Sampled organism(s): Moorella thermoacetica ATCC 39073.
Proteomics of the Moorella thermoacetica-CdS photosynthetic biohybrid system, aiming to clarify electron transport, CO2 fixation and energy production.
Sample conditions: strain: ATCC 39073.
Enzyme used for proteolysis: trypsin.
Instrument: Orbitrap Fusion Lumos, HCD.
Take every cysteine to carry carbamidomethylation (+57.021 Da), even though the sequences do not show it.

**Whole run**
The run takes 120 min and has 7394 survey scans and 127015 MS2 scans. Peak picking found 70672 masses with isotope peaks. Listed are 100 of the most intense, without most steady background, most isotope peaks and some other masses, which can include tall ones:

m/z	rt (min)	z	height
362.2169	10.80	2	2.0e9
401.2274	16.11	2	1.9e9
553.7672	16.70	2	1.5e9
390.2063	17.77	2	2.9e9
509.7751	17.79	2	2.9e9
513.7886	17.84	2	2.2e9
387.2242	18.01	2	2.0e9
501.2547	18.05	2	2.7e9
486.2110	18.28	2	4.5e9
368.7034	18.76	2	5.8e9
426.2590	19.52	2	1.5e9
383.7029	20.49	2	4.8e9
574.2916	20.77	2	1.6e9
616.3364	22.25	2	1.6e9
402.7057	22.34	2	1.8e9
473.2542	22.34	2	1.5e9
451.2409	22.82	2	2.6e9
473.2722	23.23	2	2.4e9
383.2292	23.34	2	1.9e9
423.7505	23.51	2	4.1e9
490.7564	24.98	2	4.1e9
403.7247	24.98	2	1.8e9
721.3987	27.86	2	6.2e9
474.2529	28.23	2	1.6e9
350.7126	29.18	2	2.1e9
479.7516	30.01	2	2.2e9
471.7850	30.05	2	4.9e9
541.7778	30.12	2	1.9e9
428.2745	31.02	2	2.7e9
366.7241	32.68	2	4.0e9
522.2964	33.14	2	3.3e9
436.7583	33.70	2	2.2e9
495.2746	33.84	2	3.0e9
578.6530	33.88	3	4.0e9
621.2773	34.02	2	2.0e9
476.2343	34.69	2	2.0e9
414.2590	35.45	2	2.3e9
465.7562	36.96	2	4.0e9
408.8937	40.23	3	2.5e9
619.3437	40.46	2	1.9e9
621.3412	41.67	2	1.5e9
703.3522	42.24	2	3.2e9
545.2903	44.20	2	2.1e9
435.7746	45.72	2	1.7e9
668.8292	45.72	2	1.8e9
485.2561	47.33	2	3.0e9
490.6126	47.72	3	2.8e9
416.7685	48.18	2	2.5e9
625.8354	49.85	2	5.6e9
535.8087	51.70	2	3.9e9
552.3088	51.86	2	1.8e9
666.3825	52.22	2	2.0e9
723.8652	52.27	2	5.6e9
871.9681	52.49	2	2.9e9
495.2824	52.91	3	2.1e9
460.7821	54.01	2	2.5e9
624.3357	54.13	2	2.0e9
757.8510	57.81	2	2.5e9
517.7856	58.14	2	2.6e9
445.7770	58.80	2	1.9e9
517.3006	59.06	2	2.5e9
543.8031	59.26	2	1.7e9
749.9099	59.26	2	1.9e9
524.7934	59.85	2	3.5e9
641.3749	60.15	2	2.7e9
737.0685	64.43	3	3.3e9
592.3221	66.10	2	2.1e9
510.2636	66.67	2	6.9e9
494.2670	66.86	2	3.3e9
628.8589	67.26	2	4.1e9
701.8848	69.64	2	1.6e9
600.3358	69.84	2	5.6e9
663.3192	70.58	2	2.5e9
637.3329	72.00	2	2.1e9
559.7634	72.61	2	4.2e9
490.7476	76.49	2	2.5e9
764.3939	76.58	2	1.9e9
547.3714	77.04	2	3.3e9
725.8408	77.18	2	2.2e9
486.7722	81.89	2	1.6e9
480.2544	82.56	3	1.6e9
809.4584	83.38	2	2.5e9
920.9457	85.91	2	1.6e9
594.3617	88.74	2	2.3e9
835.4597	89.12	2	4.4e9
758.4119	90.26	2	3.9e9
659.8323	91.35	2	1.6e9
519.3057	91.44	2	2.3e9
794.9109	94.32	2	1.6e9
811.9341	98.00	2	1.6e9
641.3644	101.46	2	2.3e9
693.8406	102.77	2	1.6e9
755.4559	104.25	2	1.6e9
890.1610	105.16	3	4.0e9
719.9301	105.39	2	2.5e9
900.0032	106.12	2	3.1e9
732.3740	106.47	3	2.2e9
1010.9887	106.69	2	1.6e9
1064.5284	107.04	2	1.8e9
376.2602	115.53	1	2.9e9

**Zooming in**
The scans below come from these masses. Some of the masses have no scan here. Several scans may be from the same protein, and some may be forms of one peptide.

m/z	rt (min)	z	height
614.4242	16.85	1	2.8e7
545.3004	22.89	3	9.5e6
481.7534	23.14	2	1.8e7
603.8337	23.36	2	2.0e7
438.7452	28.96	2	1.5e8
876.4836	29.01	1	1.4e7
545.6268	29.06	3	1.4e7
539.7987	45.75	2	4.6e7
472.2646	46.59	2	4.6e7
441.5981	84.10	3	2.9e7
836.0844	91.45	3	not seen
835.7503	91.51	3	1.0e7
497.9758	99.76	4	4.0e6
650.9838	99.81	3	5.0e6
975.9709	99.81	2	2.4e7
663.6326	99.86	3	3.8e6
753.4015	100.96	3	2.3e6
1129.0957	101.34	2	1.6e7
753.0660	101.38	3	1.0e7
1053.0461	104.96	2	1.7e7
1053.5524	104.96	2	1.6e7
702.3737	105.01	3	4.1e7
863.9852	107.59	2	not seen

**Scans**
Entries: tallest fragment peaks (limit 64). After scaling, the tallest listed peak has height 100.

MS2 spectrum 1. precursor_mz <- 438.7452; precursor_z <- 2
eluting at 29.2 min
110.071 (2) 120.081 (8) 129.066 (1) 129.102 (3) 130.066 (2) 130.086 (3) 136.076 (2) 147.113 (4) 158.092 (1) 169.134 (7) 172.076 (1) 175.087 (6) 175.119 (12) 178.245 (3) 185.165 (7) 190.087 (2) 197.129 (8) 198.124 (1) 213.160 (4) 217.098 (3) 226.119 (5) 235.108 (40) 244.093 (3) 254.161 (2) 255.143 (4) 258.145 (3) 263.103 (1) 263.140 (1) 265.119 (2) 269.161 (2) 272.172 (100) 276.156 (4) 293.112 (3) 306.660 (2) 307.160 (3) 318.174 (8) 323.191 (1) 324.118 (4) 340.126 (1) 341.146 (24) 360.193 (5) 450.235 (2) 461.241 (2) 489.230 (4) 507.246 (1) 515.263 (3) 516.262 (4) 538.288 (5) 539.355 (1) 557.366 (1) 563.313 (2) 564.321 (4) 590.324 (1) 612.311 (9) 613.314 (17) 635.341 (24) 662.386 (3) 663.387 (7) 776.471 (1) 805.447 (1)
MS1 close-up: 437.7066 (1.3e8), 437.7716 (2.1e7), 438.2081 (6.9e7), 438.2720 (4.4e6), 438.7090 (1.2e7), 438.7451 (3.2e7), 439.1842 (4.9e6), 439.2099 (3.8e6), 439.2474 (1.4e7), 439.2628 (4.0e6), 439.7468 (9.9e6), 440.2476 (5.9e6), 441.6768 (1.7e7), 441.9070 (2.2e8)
Peptide matches:
- AGIPVYEK (0.90)
Marked peaks:
  129.066 b(2)
  129.102 y(1)-18
  130.086 y(1)-17
  136.076 Y immonium
  147.113 y(1)
  258.145 y(2)-18
  276.156 y(2)
  318.174 y(5)^2
  538.288 y(4)
  635.341 y(5)
  805.447 y(7)

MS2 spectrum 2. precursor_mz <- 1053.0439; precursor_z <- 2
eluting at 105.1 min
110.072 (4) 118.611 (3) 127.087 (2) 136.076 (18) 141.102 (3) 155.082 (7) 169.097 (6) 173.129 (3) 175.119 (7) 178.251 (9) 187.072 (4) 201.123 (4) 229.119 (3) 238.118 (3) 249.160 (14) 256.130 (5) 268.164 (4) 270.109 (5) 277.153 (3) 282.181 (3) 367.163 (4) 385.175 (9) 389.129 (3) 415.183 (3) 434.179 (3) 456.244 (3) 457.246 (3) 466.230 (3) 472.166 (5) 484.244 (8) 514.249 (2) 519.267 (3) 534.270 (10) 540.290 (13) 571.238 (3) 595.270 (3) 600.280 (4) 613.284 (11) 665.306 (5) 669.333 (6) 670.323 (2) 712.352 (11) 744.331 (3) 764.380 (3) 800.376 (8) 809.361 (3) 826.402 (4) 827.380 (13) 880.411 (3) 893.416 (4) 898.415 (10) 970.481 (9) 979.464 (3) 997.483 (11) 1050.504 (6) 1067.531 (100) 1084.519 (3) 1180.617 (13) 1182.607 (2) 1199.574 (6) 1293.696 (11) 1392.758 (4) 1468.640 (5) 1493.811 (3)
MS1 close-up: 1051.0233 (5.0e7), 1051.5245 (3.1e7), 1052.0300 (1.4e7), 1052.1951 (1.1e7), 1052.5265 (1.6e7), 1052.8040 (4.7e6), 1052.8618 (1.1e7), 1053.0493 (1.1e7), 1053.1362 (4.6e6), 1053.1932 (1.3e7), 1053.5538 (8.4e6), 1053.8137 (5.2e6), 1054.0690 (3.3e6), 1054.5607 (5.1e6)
Peptide matches:
- SLFHDLSAAENLDFIATLK (0.60)
- none of these (0.40)
Marked peaks:
  110.072 H immonium
  173.129 a(2)
  201.123 b(2)
  600.280 b(5)
  1392.758 y(13)

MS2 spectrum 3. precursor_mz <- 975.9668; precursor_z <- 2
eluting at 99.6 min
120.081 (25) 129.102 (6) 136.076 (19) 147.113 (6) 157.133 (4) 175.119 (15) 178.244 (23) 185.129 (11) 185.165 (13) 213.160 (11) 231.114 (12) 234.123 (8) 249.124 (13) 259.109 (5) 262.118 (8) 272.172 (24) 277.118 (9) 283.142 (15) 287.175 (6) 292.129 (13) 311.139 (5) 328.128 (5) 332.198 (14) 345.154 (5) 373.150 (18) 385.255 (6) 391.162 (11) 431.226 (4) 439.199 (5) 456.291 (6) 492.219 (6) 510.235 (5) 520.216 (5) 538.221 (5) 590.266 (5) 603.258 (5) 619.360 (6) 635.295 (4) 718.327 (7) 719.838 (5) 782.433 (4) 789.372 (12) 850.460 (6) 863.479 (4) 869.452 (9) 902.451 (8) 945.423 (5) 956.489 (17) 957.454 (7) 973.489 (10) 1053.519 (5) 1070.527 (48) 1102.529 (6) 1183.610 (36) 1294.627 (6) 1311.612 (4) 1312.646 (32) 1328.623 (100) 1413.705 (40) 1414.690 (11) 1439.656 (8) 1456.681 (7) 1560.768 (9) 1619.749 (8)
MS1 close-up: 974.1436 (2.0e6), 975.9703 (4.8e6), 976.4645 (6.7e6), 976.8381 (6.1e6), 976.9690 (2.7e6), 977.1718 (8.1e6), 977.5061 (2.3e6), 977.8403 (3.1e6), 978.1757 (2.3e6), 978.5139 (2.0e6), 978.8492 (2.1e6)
Peptide matches:
- IAFYQPEEALAQWNDR (0.90)
Marked peaks:
  120.081 F immonium
  136.076 Y immonium
  157.133 a(2)
  175.119 y(1)
  185.129 b(2)
  332.198 b(3)
  439.199 internal FYQ
  510.235 internal AFYQ
  590.266 y(4)
  718.327 y(5)
  719.838 y(12)-18^2
  789.372 y(6)
  902.451 y(7)
  973.489 y(8)
  1102.529 y(9)
  1311.612 y(11)-17
  1328.623 y(11)
  1439.656 y(12)-17
  1456.681 y(12)
  1619.749 y(13)
Likely interfering peptide: EFNFTEINSSYYALPR [z=2] - y(2) 272.172, b(2) 277.118, y(3) 385.255, b(3) 391.162, y(4) 456.291, y(5) 619.360, y(7) 869.452, y(8) 956.489, y(9) 1070.527, y(10) 1183.610, y(11) 1312.646, y(12) 1413.705, y(13) 1560.768

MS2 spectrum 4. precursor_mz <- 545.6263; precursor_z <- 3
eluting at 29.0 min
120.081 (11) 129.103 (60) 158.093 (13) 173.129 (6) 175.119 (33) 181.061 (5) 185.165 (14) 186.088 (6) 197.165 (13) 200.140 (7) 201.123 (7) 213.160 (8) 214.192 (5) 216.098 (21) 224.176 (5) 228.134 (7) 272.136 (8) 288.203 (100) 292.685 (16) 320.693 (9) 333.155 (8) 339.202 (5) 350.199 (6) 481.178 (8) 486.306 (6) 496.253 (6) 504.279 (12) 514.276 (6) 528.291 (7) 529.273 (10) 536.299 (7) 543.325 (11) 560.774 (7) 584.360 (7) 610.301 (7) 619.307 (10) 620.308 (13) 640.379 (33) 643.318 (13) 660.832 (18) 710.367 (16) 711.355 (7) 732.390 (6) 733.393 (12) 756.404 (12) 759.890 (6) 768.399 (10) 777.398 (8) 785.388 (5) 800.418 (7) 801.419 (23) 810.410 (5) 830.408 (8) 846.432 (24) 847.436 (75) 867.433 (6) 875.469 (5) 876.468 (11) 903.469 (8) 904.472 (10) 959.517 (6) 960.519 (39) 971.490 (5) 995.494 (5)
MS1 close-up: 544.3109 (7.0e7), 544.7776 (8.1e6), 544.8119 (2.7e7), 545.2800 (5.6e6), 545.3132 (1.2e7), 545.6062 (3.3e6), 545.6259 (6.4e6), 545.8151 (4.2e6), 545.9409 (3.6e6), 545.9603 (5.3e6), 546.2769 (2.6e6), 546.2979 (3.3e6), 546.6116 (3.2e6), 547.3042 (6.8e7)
Peptide matches:
- VDGRPIGN[+0.9840]GQPGPITR (0.85)
- none of these (0.15)
Marked peaks:
  158.093 y(1)-17
  175.119 y(1)
  320.693 y(6)^2
  486.306 y(4)
  543.325 y(5)
  640.379 y(6)
  759.890 y(15)-17^2
  768.399 y(15)^2
  810.410 b(8)
  867.433 b(9)
  995.494 b(10)

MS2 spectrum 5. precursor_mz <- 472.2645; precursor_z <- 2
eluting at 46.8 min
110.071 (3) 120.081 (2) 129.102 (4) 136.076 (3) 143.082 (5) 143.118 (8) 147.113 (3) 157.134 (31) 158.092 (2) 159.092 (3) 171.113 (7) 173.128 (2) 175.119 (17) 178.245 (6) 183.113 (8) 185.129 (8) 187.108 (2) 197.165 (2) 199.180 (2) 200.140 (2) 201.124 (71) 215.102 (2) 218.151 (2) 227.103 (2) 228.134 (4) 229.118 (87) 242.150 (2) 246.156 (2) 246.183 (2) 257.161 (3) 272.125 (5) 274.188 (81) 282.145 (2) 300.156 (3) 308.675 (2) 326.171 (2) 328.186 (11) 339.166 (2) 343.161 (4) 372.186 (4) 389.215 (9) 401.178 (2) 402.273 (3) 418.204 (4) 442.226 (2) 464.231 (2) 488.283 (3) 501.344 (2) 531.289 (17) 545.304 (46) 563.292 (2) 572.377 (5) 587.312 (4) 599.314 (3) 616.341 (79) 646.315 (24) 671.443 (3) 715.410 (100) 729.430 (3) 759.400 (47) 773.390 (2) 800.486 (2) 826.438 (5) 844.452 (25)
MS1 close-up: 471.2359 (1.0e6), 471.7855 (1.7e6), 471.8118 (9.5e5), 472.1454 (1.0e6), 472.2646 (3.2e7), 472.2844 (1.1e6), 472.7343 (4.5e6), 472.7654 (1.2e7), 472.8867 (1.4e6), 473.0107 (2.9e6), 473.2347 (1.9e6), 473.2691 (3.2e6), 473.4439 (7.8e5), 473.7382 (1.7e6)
Peptide matches:
- VEVAGVDVR (0.99)
Marked peaks:
  143.118 internal VA-28
  158.092 y(1)-17
  171.113 internal VA
  175.119 y(1)
  187.108 internal VD-28
  201.124 a(2)
  215.102 internal VD
  228.134 internal VAG
  229.118 b(2)
  257.161 y(2)-17
  274.188 y(2)
  282.145 internal EVA-18
  300.156 internal EVA
  308.675 y(6)^2
  328.186 b(3)
  343.161 internal AGVD
  372.186 y(3)-17
  389.215 y(3)
  488.283 y(4)
  545.304 y(5)
  599.314 y(6)-17
  616.341 y(6)
  715.410 y(7)
  826.438 y(8)-18
  844.452 y(8)
Likely interfering peptide: AAEVAVALAK [z=2] - b(2) 143.082, y(1) 147.113, y(2) 218.151, b(3) 272.125, y(4) 402.273, y(6) 572.377, y(7) 671.443, y(8) 800.486

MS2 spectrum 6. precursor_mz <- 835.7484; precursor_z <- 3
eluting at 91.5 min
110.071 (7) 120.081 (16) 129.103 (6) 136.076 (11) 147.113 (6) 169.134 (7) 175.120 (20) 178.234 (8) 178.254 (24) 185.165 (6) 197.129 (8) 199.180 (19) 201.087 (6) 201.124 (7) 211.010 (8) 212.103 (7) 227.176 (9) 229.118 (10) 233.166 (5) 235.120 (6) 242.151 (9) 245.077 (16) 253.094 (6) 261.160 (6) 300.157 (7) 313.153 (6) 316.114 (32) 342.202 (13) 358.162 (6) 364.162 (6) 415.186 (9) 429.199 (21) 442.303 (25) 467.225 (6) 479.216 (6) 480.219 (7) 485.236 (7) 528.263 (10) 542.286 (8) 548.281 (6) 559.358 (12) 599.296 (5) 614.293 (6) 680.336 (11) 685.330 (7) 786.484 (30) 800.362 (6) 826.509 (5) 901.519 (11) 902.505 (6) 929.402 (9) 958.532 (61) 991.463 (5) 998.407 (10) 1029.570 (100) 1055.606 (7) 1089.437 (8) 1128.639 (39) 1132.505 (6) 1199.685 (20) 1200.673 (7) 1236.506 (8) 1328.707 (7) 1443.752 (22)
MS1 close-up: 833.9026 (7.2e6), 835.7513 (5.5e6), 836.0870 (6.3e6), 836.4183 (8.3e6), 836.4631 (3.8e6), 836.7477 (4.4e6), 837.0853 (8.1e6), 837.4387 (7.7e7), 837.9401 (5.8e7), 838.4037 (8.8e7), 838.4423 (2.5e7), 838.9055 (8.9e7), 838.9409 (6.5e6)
Peptide matches:
- HDVYVADECFLTGTAAEAIPVVK (0.99)
Marked peaks:
  110.071 H immonium
  120.081 F immonium
  129.103 y(1)-18
  136.076 Y immonium
  147.113 y(1)
  253.094 b(2)
  442.303 y(4)
  614.293 b(5)
  685.330 b(6)
  800.362 b(7)
  826.509 y(8)
  929.402 b(8)
  1055.606 y(11)
  1089.437 b(9)
  1236.506 b(10)
Likely interfering peptide: ILDEAVAGDNIGTLLR [z=2] - y(1) 175.120, b(2) 227.176, b(3) 342.202, b(5) 542.286, y(5) 559.358, y(7) 786.484, y(9) 958.532, y(10) 1029.570, y(11) 1128.639, y(12) 1199.685, y(14) 1443.752

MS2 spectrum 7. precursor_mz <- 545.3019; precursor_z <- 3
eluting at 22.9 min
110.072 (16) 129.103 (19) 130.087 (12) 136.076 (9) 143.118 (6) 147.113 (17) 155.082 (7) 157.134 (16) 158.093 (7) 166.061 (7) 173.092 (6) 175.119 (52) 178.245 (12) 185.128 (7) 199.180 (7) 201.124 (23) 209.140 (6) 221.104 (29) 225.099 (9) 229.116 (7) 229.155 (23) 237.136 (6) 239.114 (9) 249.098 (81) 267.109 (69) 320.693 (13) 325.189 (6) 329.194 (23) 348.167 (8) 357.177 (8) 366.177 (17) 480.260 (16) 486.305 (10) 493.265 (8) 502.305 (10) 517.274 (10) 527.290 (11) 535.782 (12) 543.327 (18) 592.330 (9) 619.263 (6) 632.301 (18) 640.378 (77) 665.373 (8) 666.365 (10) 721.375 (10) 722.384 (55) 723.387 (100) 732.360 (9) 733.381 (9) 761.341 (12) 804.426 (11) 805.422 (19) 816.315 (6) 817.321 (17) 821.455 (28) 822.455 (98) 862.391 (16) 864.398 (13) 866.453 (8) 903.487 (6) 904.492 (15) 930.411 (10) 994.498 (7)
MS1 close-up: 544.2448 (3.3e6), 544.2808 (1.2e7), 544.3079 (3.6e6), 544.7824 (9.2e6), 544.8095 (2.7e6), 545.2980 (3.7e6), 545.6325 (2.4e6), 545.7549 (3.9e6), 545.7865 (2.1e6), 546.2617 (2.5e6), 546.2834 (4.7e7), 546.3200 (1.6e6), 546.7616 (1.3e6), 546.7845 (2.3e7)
Relative to scan 4, this peptide measures about 0.97 Da lighter. Shared peaks include scan 4's y(1), y(4), y(5), y(6) and y(6)^2. Moved by the same mass: scan 4's b(9) to 866.453.
Peptide matches:
- VDGRPIGNGQPGPITR (0.90)
Marked peaks:
  158.093 y(1)-17
  175.119 y(1)
  320.693 y(6)^2
  486.305 y(4)
  543.327 y(5)
  640.378 y(6)
  866.453 b(9)
Likely interfering peptide: DLTEDEVNR [z=2] - y(4) 517.274, y(5) 632.301, y(6) 761.341, y(7) 862.391

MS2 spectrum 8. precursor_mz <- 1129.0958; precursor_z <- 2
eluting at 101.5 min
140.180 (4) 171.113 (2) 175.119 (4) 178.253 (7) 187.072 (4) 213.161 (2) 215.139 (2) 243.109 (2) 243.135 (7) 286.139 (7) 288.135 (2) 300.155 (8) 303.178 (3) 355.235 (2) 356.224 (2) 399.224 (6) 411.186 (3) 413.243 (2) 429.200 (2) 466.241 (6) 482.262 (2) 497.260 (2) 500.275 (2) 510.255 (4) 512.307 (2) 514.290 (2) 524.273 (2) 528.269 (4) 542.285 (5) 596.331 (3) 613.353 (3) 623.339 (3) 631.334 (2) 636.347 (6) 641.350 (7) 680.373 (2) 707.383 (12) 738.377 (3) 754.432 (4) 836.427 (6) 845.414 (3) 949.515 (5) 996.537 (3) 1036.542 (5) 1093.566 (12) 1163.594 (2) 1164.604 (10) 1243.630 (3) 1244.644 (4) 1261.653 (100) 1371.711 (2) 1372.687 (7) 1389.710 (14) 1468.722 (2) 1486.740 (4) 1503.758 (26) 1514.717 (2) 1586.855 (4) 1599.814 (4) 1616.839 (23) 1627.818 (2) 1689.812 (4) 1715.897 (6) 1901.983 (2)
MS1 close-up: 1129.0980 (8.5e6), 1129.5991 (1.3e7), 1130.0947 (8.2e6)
Peptide matches:
- LELGEVLNQPAGSLEAGLYQR (0.99)
Marked peaks:
  171.113 internal LG
  175.119 y(1)
  187.072 internal GE
  213.161 internal VL
  215.139 a(2)
  243.109 internal NQ
  243.135 b(2)
  286.139 internal GEV
  300.155 internal ELG
  303.178 y(2)
  399.224 internal LGEV
  413.243 b(4)
  429.200 internal ELGE
  466.241 y(3)
  514.290 a(5)
  524.273 b(5)-18
  542.285 b(5)
  613.353 a(6)
  623.339 b(6)-18
  631.334 y(12)^2
  636.347 y(5)
  641.350 b(6)
  707.383 y(6)
  754.432 b(7)
  836.427 y(7)
  949.515 y(8)
  996.537 b(9)
  1036.542 y(9)
  1093.566 y(10)
  1243.630 y(12)-18
  1244.644 y(12)-18+i
  1261.653 y(12)
  1371.711 y(13)-18
  1372.687 y(13)-17
  1389.710 y(13)
  1486.740 y(14)-17
  1503.758 y(14)
  1599.814 y(15)-17
  1616.839 y(15)
  1715.897 y(16)
  1901.983 y(18)

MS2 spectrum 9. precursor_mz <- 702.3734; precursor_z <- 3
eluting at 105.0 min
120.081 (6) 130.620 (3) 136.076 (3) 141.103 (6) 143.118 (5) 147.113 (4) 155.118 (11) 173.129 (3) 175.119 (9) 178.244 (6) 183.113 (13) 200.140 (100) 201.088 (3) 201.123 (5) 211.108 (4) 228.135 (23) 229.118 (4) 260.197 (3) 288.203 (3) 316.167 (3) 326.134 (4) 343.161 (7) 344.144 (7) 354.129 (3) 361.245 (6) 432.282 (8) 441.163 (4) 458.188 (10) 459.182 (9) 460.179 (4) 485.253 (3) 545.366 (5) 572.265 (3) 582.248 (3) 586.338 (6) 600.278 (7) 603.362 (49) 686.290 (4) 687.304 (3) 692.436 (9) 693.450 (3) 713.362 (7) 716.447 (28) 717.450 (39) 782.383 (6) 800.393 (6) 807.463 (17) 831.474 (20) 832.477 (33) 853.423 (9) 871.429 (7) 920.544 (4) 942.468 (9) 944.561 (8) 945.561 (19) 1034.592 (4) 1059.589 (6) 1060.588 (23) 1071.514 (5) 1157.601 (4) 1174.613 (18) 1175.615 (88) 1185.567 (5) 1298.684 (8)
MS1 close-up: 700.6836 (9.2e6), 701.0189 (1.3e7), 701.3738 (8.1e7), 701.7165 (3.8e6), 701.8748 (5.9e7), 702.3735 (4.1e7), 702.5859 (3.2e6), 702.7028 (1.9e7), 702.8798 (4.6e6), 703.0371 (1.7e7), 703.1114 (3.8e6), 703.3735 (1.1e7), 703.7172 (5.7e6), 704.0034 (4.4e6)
Peptide matches:
- SLFHDLSAAENLDFIATLK (0.90)
Marked peaks:
  120.081 F immonium
  147.113 y(1)
  173.129 a(2)
  183.113 b(2)-18
  201.123 b(2)
  260.197 y(2)
  343.161 internal NLD
  361.245 y(3)
  432.282 y(4)
  485.253 b(4)
  545.366 y(5)
  600.278 b(5)
  692.436 y(6)
  713.362 b(6)
  782.383 b(7)-18
  800.393 b(7)
  807.463 y(7)
  853.423 b(8)-18
  871.429 b(8)
  920.544 y(8)
  942.468 b(9)
  1034.592 y(9)
  1071.514 b(10)

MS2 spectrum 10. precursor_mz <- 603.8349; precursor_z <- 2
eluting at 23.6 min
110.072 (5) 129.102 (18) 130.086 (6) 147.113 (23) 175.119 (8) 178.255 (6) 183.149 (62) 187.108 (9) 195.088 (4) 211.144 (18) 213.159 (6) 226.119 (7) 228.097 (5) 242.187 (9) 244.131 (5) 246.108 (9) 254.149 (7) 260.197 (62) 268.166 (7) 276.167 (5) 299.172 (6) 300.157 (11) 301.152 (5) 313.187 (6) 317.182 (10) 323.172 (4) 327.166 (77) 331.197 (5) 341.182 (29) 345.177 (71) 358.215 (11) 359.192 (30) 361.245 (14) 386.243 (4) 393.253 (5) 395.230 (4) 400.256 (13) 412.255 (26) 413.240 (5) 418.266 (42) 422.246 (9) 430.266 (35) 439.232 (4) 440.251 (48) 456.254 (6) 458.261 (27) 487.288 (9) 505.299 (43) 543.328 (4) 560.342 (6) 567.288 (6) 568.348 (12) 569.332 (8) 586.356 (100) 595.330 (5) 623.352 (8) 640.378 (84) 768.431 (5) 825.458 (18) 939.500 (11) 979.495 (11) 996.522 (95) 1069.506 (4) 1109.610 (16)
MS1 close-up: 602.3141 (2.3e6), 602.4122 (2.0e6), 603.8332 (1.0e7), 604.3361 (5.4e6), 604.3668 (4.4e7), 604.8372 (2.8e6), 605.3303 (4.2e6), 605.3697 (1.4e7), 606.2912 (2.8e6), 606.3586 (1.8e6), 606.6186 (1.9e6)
Against scan 7, this peptide measures about 427.23 Da lighter. Recurring here: that scan's y(1), y(5) and y(6). Moved by the same mass: that scan's b(9) to 439.232 (b(5) here).
Peptide matches:
- PIGNGQPGPITR (0.99)
Marked peaks:
  175.119 y(1)
  183.149 a(2)
  211.144 b(2)
  268.166 b(3)
  276.167 y(2)
  439.232 b(5)
  543.328 y(5)
  567.288 b(6)
  623.352 y(6)-17
  640.378 y(6)
  768.431 y(7)
  825.458 y(8)
  939.500 y(9)
  979.495 y(10)-17
  996.522 y(10)
  1109.610 y(11)

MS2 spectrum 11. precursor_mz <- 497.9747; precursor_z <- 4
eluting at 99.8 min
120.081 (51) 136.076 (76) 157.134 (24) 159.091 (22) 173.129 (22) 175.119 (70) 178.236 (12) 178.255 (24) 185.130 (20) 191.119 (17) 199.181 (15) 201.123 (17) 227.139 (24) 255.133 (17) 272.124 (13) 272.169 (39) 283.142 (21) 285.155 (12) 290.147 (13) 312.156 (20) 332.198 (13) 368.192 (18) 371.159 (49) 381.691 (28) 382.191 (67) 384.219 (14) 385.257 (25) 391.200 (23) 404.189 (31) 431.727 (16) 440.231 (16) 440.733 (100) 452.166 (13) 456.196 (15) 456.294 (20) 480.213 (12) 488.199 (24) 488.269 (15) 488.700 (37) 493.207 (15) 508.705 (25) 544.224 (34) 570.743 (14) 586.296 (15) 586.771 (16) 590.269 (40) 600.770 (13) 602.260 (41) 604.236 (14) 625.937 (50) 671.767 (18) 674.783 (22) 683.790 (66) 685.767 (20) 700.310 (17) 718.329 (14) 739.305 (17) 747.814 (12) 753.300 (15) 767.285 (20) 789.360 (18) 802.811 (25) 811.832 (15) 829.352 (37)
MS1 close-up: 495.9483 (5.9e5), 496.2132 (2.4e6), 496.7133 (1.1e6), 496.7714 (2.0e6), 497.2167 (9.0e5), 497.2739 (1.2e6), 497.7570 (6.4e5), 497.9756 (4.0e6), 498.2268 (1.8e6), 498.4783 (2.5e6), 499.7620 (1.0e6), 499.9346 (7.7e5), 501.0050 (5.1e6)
Against scan 3, the neutral mass is about 37.95 Da heavier. Shared peaks include that scan's b(2), b(3), y(1), y(4), y(5) and y(6).
Peptide matches:
- IAFYQPEEALAQWNDR with a calcium ion in place of two protons (+37.947 Da); the site is not settled (0.90)
Marked peaks:
  120.081 F immonium
  136.076 Y immonium
  157.134 a(2)
  159.091 W immonium
  175.119 y(1)
  185.130 b(2)
  290.147 y(2)
  332.198 b(3)
  404.189 y(3)
  570.743 y(9)^2
  590.269 y(4)
  674.783 y(11)-18^2
  683.790 y(11)^2
  718.329 y(5)
  739.305 y(12)-17^2
  747.814 y(12)^2
  789.360 y(6)
  829.352 y(13)^2

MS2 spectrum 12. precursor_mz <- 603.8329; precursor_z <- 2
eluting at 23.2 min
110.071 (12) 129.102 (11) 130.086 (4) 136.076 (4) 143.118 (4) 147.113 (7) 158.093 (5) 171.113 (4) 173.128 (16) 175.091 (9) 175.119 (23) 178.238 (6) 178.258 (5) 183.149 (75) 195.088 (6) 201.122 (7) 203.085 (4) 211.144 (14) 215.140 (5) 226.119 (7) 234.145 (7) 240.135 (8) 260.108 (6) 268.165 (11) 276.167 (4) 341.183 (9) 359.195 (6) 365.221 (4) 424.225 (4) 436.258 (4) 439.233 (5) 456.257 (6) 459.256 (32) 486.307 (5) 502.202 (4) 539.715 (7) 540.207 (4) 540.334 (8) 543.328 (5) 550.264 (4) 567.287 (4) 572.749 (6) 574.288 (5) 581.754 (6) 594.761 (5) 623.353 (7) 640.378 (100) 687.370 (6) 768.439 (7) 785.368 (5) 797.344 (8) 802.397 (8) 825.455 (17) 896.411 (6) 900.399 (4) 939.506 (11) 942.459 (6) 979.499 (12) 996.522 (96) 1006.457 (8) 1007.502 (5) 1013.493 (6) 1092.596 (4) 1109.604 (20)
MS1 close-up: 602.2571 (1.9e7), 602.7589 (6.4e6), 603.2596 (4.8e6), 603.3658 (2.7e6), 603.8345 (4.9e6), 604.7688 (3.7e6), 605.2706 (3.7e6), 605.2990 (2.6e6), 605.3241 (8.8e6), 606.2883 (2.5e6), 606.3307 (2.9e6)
Same precursor as scan 10 and at about the same time. The peaks in common include scan 10's y(2), y(5), y(6), y(7), y(8), y(9), y(10) and y(11).
Peptide matches:
- PIGNGQPGPITR (0.99)
Marked peaks:
  143.118 internal IG-28
  158.093 y(1)-17
  171.113 internal IG
  175.119 y(1)
  183.149 a(2)
  211.144 b(2)
  215.140 internal IT
  226.119 internal QP
  268.165 b(3)
  276.167 y(2)
  365.221 internal PGPI
  439.233 b(5)
  486.307 y(4)
  543.328 y(5)
  550.264 b(6)-17
  567.287 b(6)
  623.353 y(6)-17
  640.378 y(6)
  768.439 y(7)
  825.455 y(8)
  939.506 y(9)
  979.499 y(10)-17
  996.522 y(10)
  1092.596 y(11)-17
  1109.604 y(11)

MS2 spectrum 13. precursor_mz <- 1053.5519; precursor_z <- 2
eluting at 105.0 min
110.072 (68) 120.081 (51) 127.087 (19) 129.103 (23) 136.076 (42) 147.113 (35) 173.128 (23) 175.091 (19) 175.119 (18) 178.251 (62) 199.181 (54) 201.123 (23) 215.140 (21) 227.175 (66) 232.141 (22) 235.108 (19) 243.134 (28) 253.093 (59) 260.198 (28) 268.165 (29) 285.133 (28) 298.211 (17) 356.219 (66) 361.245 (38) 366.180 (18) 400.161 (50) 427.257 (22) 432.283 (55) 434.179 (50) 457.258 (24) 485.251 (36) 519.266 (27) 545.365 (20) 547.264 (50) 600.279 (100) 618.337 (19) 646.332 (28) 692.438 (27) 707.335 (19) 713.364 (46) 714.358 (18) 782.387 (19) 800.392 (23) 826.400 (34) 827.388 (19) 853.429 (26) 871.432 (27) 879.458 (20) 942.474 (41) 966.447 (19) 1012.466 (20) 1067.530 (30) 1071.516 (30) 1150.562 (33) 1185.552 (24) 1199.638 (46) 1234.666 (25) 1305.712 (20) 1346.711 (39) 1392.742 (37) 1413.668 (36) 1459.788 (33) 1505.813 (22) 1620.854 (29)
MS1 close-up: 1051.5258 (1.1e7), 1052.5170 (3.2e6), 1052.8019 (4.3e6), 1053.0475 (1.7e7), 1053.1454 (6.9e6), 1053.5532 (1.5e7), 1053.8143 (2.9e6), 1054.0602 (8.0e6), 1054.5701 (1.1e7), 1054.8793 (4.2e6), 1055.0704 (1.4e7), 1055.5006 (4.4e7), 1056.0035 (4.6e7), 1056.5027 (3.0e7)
Peptide matches:
- SLFHDLSAAENLDFIATLK via the M+1 peak (0.99)
Marked peaks:
  110.072 H immonium
  120.081 F immonium
  129.103 y(1)-18
  147.113 y(1)
  173.128 a(2)
  201.123 b(2)
  215.140 internal TL
  253.093 internal HD
  260.198 y(2)
  285.133 internal FH
  361.245 y(3)
  366.180 internal HDL
  400.161 internal FHD
  432.283 y(4)
  457.258 a(4)
  485.251 b(4)
  545.365 y(5)
  600.279 b(5)
  692.438 y(6)
  707.335 b(13)^2
  713.364 b(6)
  782.387 b(7)-18
  800.392 b(7)
  853.429 b(8)-18
  871.432 b(8)
  879.458 y(16)^2
  942.474 b(9)
  1071.516 b(10)
  1185.552 b(11)
  1234.666 y(11)
  1305.712 y(12)
  1392.742 y(13)
  1413.668 b(13)
  1505.813 y(14)
  1620.854 y(15)

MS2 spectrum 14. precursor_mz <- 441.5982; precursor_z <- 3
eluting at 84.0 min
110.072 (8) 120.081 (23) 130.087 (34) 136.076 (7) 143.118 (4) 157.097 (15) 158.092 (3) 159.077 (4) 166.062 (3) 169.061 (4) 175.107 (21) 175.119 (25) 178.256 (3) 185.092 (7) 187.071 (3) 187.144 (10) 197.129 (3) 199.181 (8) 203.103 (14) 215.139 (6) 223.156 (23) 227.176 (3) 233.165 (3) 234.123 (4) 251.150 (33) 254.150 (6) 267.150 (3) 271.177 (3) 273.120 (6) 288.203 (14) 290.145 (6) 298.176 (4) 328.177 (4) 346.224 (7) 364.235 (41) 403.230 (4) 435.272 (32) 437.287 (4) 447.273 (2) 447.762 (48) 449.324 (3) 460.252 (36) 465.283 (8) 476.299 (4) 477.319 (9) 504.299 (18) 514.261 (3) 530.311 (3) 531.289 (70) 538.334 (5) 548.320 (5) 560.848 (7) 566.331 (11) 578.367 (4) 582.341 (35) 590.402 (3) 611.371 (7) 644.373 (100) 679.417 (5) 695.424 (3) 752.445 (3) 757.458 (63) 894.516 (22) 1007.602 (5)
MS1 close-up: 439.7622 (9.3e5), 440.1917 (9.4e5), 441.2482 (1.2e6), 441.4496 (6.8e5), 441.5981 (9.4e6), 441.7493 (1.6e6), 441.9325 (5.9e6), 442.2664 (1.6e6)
Peptide matches:
- TTLLHILAGIDR (0.50)
- TTLLHIIAGIDR (0.50)
Mass alone cannot separate the I and L versions.
Marked peaks for the first candidate:
  110.072 H immonium
  158.092 y(1)-17
  175.107 a(2)
  175.119 y(1)
  185.092 b(2)-18
  187.144 internal TL-28
  197.129 internal TL-18
  199.181 internal LL-28
  203.103 b(2)
  215.139 internal TL
  223.156 internal LH-28
  227.176 internal LL
  251.150 internal LH
  273.120 y(2)-17
  290.145 y(2)
  298.176 b(3)-18
  364.235 internal LLH
  403.230 y(3)
  447.762 y(8)^2
  460.252 y(4)
  465.283 internal TLLH
  477.319 internal LLHI
  504.299 y(9)^2
  514.261 y(5)-17
  531.289 y(5)
  538.334 a(5)
  548.320 b(5)-18
  560.848 y(10)^2
  566.331 b(5)
  611.371 y(11)^2
  644.373 y(6)
  679.417 b(6)
  757.458 y(7)
  894.516 y(8)
  1007.602 y(9)
Likely interfering peptide: EGIFFLR [z=2] - b(2) 187.071, y(2) 288.203, y(3) 435.272, y(4) 582.341, y(5) 695.424, y(6) 752.445

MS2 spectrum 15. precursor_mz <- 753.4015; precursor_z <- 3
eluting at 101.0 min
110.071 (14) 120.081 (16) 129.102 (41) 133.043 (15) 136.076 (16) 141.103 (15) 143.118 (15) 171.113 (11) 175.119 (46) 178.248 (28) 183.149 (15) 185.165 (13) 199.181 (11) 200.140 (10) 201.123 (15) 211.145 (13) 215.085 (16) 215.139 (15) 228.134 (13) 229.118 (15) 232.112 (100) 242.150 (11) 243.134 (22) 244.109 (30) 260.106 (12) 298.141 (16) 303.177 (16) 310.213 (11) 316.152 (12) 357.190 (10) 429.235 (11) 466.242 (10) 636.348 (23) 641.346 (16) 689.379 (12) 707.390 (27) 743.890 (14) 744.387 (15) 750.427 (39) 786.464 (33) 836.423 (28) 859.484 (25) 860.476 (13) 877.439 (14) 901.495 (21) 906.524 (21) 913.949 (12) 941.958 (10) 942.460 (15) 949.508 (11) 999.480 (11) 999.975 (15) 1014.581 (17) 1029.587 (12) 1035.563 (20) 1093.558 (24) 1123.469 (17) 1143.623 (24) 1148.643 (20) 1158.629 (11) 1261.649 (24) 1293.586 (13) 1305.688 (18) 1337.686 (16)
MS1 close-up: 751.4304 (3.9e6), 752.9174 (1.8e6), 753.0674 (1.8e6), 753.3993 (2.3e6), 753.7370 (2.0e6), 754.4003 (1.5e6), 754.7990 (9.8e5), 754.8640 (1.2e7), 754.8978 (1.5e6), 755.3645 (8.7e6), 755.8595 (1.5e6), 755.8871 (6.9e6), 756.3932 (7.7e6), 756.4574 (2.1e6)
Peptide matches:
- LELGEVLNQPAGSLEAGLYQR via the M+1 peak (0.98)
Marked peaks:
  136.076 Y immonium
  175.119 y(1)
  215.139 a(2)
  242.150 internal AGL
  243.134 b(2)
  303.177 y(2)
  466.242 y(3)
  636.348 y(5)
  641.346 b(6)
  707.390 y(6)
  836.423 y(7)
  949.508 y(8)
  1093.558 y(10)
  1261.649 y(12)

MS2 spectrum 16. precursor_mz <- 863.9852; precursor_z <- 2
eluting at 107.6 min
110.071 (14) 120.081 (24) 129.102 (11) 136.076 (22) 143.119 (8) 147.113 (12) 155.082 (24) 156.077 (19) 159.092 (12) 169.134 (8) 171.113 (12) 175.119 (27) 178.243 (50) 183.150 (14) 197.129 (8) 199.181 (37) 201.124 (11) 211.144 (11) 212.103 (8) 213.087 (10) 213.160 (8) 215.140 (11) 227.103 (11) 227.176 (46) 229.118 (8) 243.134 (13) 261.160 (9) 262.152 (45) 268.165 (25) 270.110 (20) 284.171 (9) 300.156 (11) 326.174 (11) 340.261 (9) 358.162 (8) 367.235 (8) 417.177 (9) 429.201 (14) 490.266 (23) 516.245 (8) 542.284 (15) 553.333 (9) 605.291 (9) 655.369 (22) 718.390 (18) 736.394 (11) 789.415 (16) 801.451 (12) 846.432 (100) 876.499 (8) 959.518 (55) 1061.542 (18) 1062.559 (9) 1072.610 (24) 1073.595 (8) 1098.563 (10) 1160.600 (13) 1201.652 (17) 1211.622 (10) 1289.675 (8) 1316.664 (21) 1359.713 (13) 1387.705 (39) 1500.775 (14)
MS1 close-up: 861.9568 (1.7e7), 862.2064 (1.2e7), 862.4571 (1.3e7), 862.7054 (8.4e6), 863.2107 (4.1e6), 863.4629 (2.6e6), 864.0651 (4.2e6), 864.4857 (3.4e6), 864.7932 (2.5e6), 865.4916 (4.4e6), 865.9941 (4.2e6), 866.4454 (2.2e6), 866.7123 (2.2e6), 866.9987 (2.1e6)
Peptide matches:
- LLIADELIGAIDLDSR (0.99)
Marked peaks:
  143.119 internal IG-28
  171.113 internal IG
  175.119 y(1)
  199.181 a(2)
  201.124 internal ID-28
  215.140 internal EL-28
  227.176 b(2)
  229.118 internal ID
  243.134 internal EL
  262.152 y(2)
  300.156 internal IAD
  340.261 b(3)
  358.162 internal DEL
  429.201 internal IADE
  490.266 y(4)
  605.291 y(5)
  655.369 b(6)
  789.415 y(7)
  846.432 y(8)
  959.518 y(9)
  1072.610 y(10)
  1201.652 y(11)
  1316.664 y(12)
  1387.705 y(13)
  1500.775 y(14)

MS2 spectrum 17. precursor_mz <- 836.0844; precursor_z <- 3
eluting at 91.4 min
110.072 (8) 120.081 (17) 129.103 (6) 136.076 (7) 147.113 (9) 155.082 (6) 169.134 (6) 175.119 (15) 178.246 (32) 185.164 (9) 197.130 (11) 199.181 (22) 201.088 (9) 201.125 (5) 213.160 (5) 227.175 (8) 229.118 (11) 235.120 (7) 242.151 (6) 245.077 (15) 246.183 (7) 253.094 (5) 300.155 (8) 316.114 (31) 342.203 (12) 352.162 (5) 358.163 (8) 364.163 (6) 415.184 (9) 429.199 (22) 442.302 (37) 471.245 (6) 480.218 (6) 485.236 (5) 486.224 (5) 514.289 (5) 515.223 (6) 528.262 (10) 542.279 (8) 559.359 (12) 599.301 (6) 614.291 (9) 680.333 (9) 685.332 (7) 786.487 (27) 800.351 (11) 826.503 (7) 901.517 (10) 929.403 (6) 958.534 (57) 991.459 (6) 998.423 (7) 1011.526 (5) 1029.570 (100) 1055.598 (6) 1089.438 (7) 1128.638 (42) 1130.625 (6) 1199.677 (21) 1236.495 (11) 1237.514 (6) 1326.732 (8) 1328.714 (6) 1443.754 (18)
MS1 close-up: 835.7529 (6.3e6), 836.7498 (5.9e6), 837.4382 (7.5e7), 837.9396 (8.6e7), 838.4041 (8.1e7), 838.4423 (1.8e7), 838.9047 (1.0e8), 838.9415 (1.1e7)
Peptide matches:
- HDVYVADECFLTGTAAEAIPVVK via the M+1 peak (0.99)
Marked peaks:
  110.072 H immonium
  120.081 F immonium
  129.103 y(1)-18
  136.076 Y immonium
  147.113 y(1)
  246.183 y(2)
  253.094 b(2)
  352.162 b(3)
  442.302 y(4)
  515.223 b(4)
  614.291 b(5)
  685.332 b(6)
  800.351 b(7)
  826.503 y(8)
  929.403 b(8)
  1055.598 y(11)
  1089.438 b(9)
  1236.495 b(10)

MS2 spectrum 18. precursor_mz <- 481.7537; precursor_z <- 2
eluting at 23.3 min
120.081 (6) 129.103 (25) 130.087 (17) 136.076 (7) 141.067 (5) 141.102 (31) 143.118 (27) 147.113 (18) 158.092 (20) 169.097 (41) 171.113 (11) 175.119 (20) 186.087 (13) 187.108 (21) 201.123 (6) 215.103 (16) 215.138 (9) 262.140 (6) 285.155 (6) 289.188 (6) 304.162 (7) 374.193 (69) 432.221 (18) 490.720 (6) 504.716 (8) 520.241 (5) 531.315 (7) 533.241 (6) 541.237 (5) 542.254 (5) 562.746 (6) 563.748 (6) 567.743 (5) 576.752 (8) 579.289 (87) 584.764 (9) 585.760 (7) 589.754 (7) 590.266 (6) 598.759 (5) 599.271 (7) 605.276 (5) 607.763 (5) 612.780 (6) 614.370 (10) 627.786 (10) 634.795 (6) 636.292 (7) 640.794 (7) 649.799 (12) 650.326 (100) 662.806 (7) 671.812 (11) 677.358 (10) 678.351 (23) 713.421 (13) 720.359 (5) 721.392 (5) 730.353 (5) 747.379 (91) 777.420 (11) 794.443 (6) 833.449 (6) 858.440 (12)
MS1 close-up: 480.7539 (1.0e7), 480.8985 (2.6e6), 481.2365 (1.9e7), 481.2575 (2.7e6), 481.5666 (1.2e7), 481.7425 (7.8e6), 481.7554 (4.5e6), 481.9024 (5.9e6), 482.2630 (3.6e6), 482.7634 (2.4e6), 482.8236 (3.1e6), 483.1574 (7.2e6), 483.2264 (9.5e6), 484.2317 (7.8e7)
Peptide matches:
- NAVM[+15.9949]ELAAK (0.90)
Marked peaks:
  129.103 y(1)-18
  130.087 y(1)-17
  147.113 y(1)
  158.092 a(2)
  186.087 b(2)
  201.123 y(2)-17
  285.155 b(3)
  289.188 y(3)
  531.315 y(5)
  678.351 y(6)
  713.421 y(7)-64
  777.420 y(7)
Likely interfering peptide: VDPAFQER [z=2] - y(1) 175.119, b(2) 215.103, y(2) 304.162, y(3) 432.221, y(4) 579.289, y(5) 650.326, y(6) 747.379

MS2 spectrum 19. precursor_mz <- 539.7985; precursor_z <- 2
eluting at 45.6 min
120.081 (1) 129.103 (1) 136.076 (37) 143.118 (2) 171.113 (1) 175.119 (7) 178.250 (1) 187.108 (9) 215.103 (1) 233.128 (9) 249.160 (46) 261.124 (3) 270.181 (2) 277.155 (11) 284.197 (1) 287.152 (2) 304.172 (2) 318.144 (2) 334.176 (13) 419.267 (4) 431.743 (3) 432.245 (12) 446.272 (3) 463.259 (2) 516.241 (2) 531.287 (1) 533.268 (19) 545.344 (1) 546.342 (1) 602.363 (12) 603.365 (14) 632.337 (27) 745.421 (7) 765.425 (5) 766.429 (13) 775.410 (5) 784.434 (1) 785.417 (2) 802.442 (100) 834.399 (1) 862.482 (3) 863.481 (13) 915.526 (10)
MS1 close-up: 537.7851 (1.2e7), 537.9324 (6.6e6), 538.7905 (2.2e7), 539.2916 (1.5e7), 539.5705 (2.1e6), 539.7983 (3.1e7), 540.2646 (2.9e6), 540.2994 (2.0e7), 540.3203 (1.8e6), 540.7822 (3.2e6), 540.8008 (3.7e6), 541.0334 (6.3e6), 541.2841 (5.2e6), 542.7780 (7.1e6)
Peptide matches:
- YLGLVTQER (0.98)
Marked peaks:
  136.076 Y immonium
  143.118 internal LG-28
  171.113 internal LG
  175.119 y(1)
  249.160 a(2)
  270.181 internal GLV
  277.155 b(2)
  284.197 internal LGL
  334.176 b(3)
  516.241 y(4)-17
  531.287 precursor-17^2
  533.268 y(4)
  632.337 y(5)
  745.421 y(6)
  784.434 y(7)-18
  785.417 y(7)-17
  802.442 y(7)
  915.526 y(8)

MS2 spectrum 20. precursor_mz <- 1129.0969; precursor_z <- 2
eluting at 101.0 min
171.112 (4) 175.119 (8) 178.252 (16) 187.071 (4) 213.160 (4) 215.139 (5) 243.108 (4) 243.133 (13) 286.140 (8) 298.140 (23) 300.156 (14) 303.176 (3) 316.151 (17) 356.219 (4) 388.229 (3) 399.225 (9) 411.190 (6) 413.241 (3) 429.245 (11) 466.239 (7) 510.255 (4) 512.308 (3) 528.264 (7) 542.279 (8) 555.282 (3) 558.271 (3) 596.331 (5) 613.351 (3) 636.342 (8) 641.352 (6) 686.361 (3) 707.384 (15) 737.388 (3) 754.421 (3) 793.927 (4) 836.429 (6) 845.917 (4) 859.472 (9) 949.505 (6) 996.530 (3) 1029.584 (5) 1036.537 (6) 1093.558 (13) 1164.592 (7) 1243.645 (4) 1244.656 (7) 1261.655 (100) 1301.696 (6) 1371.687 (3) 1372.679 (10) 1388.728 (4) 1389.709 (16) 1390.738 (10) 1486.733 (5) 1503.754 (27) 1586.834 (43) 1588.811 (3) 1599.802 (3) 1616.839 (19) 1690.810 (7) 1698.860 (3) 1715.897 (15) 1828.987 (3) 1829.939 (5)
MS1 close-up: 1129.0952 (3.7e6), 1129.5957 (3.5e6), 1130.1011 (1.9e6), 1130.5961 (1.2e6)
Same precursor as scan 8 and at about the same time. Recurring here: scan 8's y(8), y(9), y(10), y(12), y(13), y(14), y(15) and y(16).
Peptide matches:
- LELGEVLNQPAGSLEAGLYQR (0.99)
Marked peaks:
  171.112 internal LG
  175.119 y(1)
  187.071 internal GE
  213.160 internal VL
  215.139 a(2)
  243.108 internal NQ
  243.133 b(2)
  286.140 internal GEV
  300.156 internal ELG
  303.176 y(2)
  356.219 b(3)
  399.225 internal LGEV
  413.241 b(4)
  466.239 y(3)
  542.279 b(5)
  613.351 a(6)
  636.342 y(5)
  641.352 b(6)
  686.361 y(13)-18^2
  707.384 y(6)
  754.421 b(7)
  836.429 y(7)
  949.505 y(8)
  996.530 b(9)
  1036.537 y(9)
  1093.558 y(10)
  1164.592 y(11)
  1243.645 y(12)-18
  1261.655 y(12)
  1371.687 y(13)-18
  1372.679 y(13)-17
  1389.709 y(13)
  1486.733 y(14)-17
  1503.754 y(14)
  1599.802 y(15)-17
  1616.839 y(15)
  1698.860 y(16)-17
  1715.897 y(16)
Likely interfering peptide: DTVIIEPTSGNTGIGLAMVAAAR [z=2] - b(3) 316.151, y(4) 388.229, y(11) 1029.584, y(14) 1301.696, y(15) 1388.728, y(17) 1586.834

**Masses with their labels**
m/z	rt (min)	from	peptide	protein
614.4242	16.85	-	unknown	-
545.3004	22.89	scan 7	VDGRPIGNGQPGPITR	ilvE
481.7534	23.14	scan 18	NAVM[+15.9949]ELAAK	ilvE
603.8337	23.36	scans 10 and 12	PIGNGQPGPITR	ilvE
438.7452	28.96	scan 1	AGIPVYEK	ilvE
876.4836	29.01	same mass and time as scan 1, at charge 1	AGIPVYEK	ilvE
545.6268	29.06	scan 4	VDGRPIGN[+0.9840]GQPGPITR	ilvE
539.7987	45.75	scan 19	YLGLVTQER	ABC transporter related protein (Q2RG23)
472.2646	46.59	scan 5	VEVAGVDVR	ABC transporter related protein (Q2RG23)
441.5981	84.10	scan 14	TTLLHILAGIDR (I or L uncertain)	ABC transporter related protein (Q2RG23)
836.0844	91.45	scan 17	HDVYVADECFLTGTAAEAIPVVK via the M+1 peak	ilvE
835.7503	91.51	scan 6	HDVYVADECFLTGTAAEAIPVVK	ilvE
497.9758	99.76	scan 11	IAFYQPEEALAQWNDR plus a calcium ion in place of two protons (+37.947 Da), site not determined	ABC transporter related protein (Q2RG23)
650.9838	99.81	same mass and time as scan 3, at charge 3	IAFYQPEEALAQWNDR	ABC transporter related protein (Q2RG23)
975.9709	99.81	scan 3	IAFYQPEEALAQWNDR	ABC transporter related protein (Q2RG23)
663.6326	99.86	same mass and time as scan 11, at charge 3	IAFYQPEEALAQWNDR with a calcium ion in place of two protons (+37.947 Da); the site is not settled	ABC transporter related protein (Q2RG23)
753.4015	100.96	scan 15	LELGEVLNQPAGSLEAGLYQR via the M+1 peak	ABC transporter related protein (Q2RG23)
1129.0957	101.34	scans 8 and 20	LELGEVLNQPAGSLEAGLYQR	ABC transporter related protein (Q2RG23)
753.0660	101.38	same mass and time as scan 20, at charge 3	LELGEVLNQPAGSLEAGLYQR	ABC transporter related protein (Q2RG23)
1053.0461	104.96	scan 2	SLFHDLSAAENLDFIATLK (uncertain)	ABC transporter related protein (Q2RG23), if the peptide is right
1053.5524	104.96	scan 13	SLFHDLSAAENLDFIATLK via the M+1 peak	ABC transporter related protein (Q2RG23)
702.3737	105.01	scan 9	SLFHDLSAAENLDFIATLK	ABC transporter related protein (Q2RG23)
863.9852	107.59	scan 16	LLIADELIGAIDLDSR	ABC transporter related protein (Q2RG23)

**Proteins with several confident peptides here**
- Scans 1, 4, 6, 7, 10, 12, 17 and 18: 5 peptides of Branched-chain-amino-acid aminotransferase (ilvE, Q2RG92). These scans cover residues 214-230 and 235-273 of its 292 residues.
- Scans 3, 5, 8, 9, 11, 13, 14, 15, 16, 19 and 20: 7 peptides of ABC transporter related protein (Moth_2329, Q2RG23). These scans cover residues 44-55, 61-69, 77-104, 118-138, 151-166 and 207-222 of its 235 residues. Scan 2 may belong here too.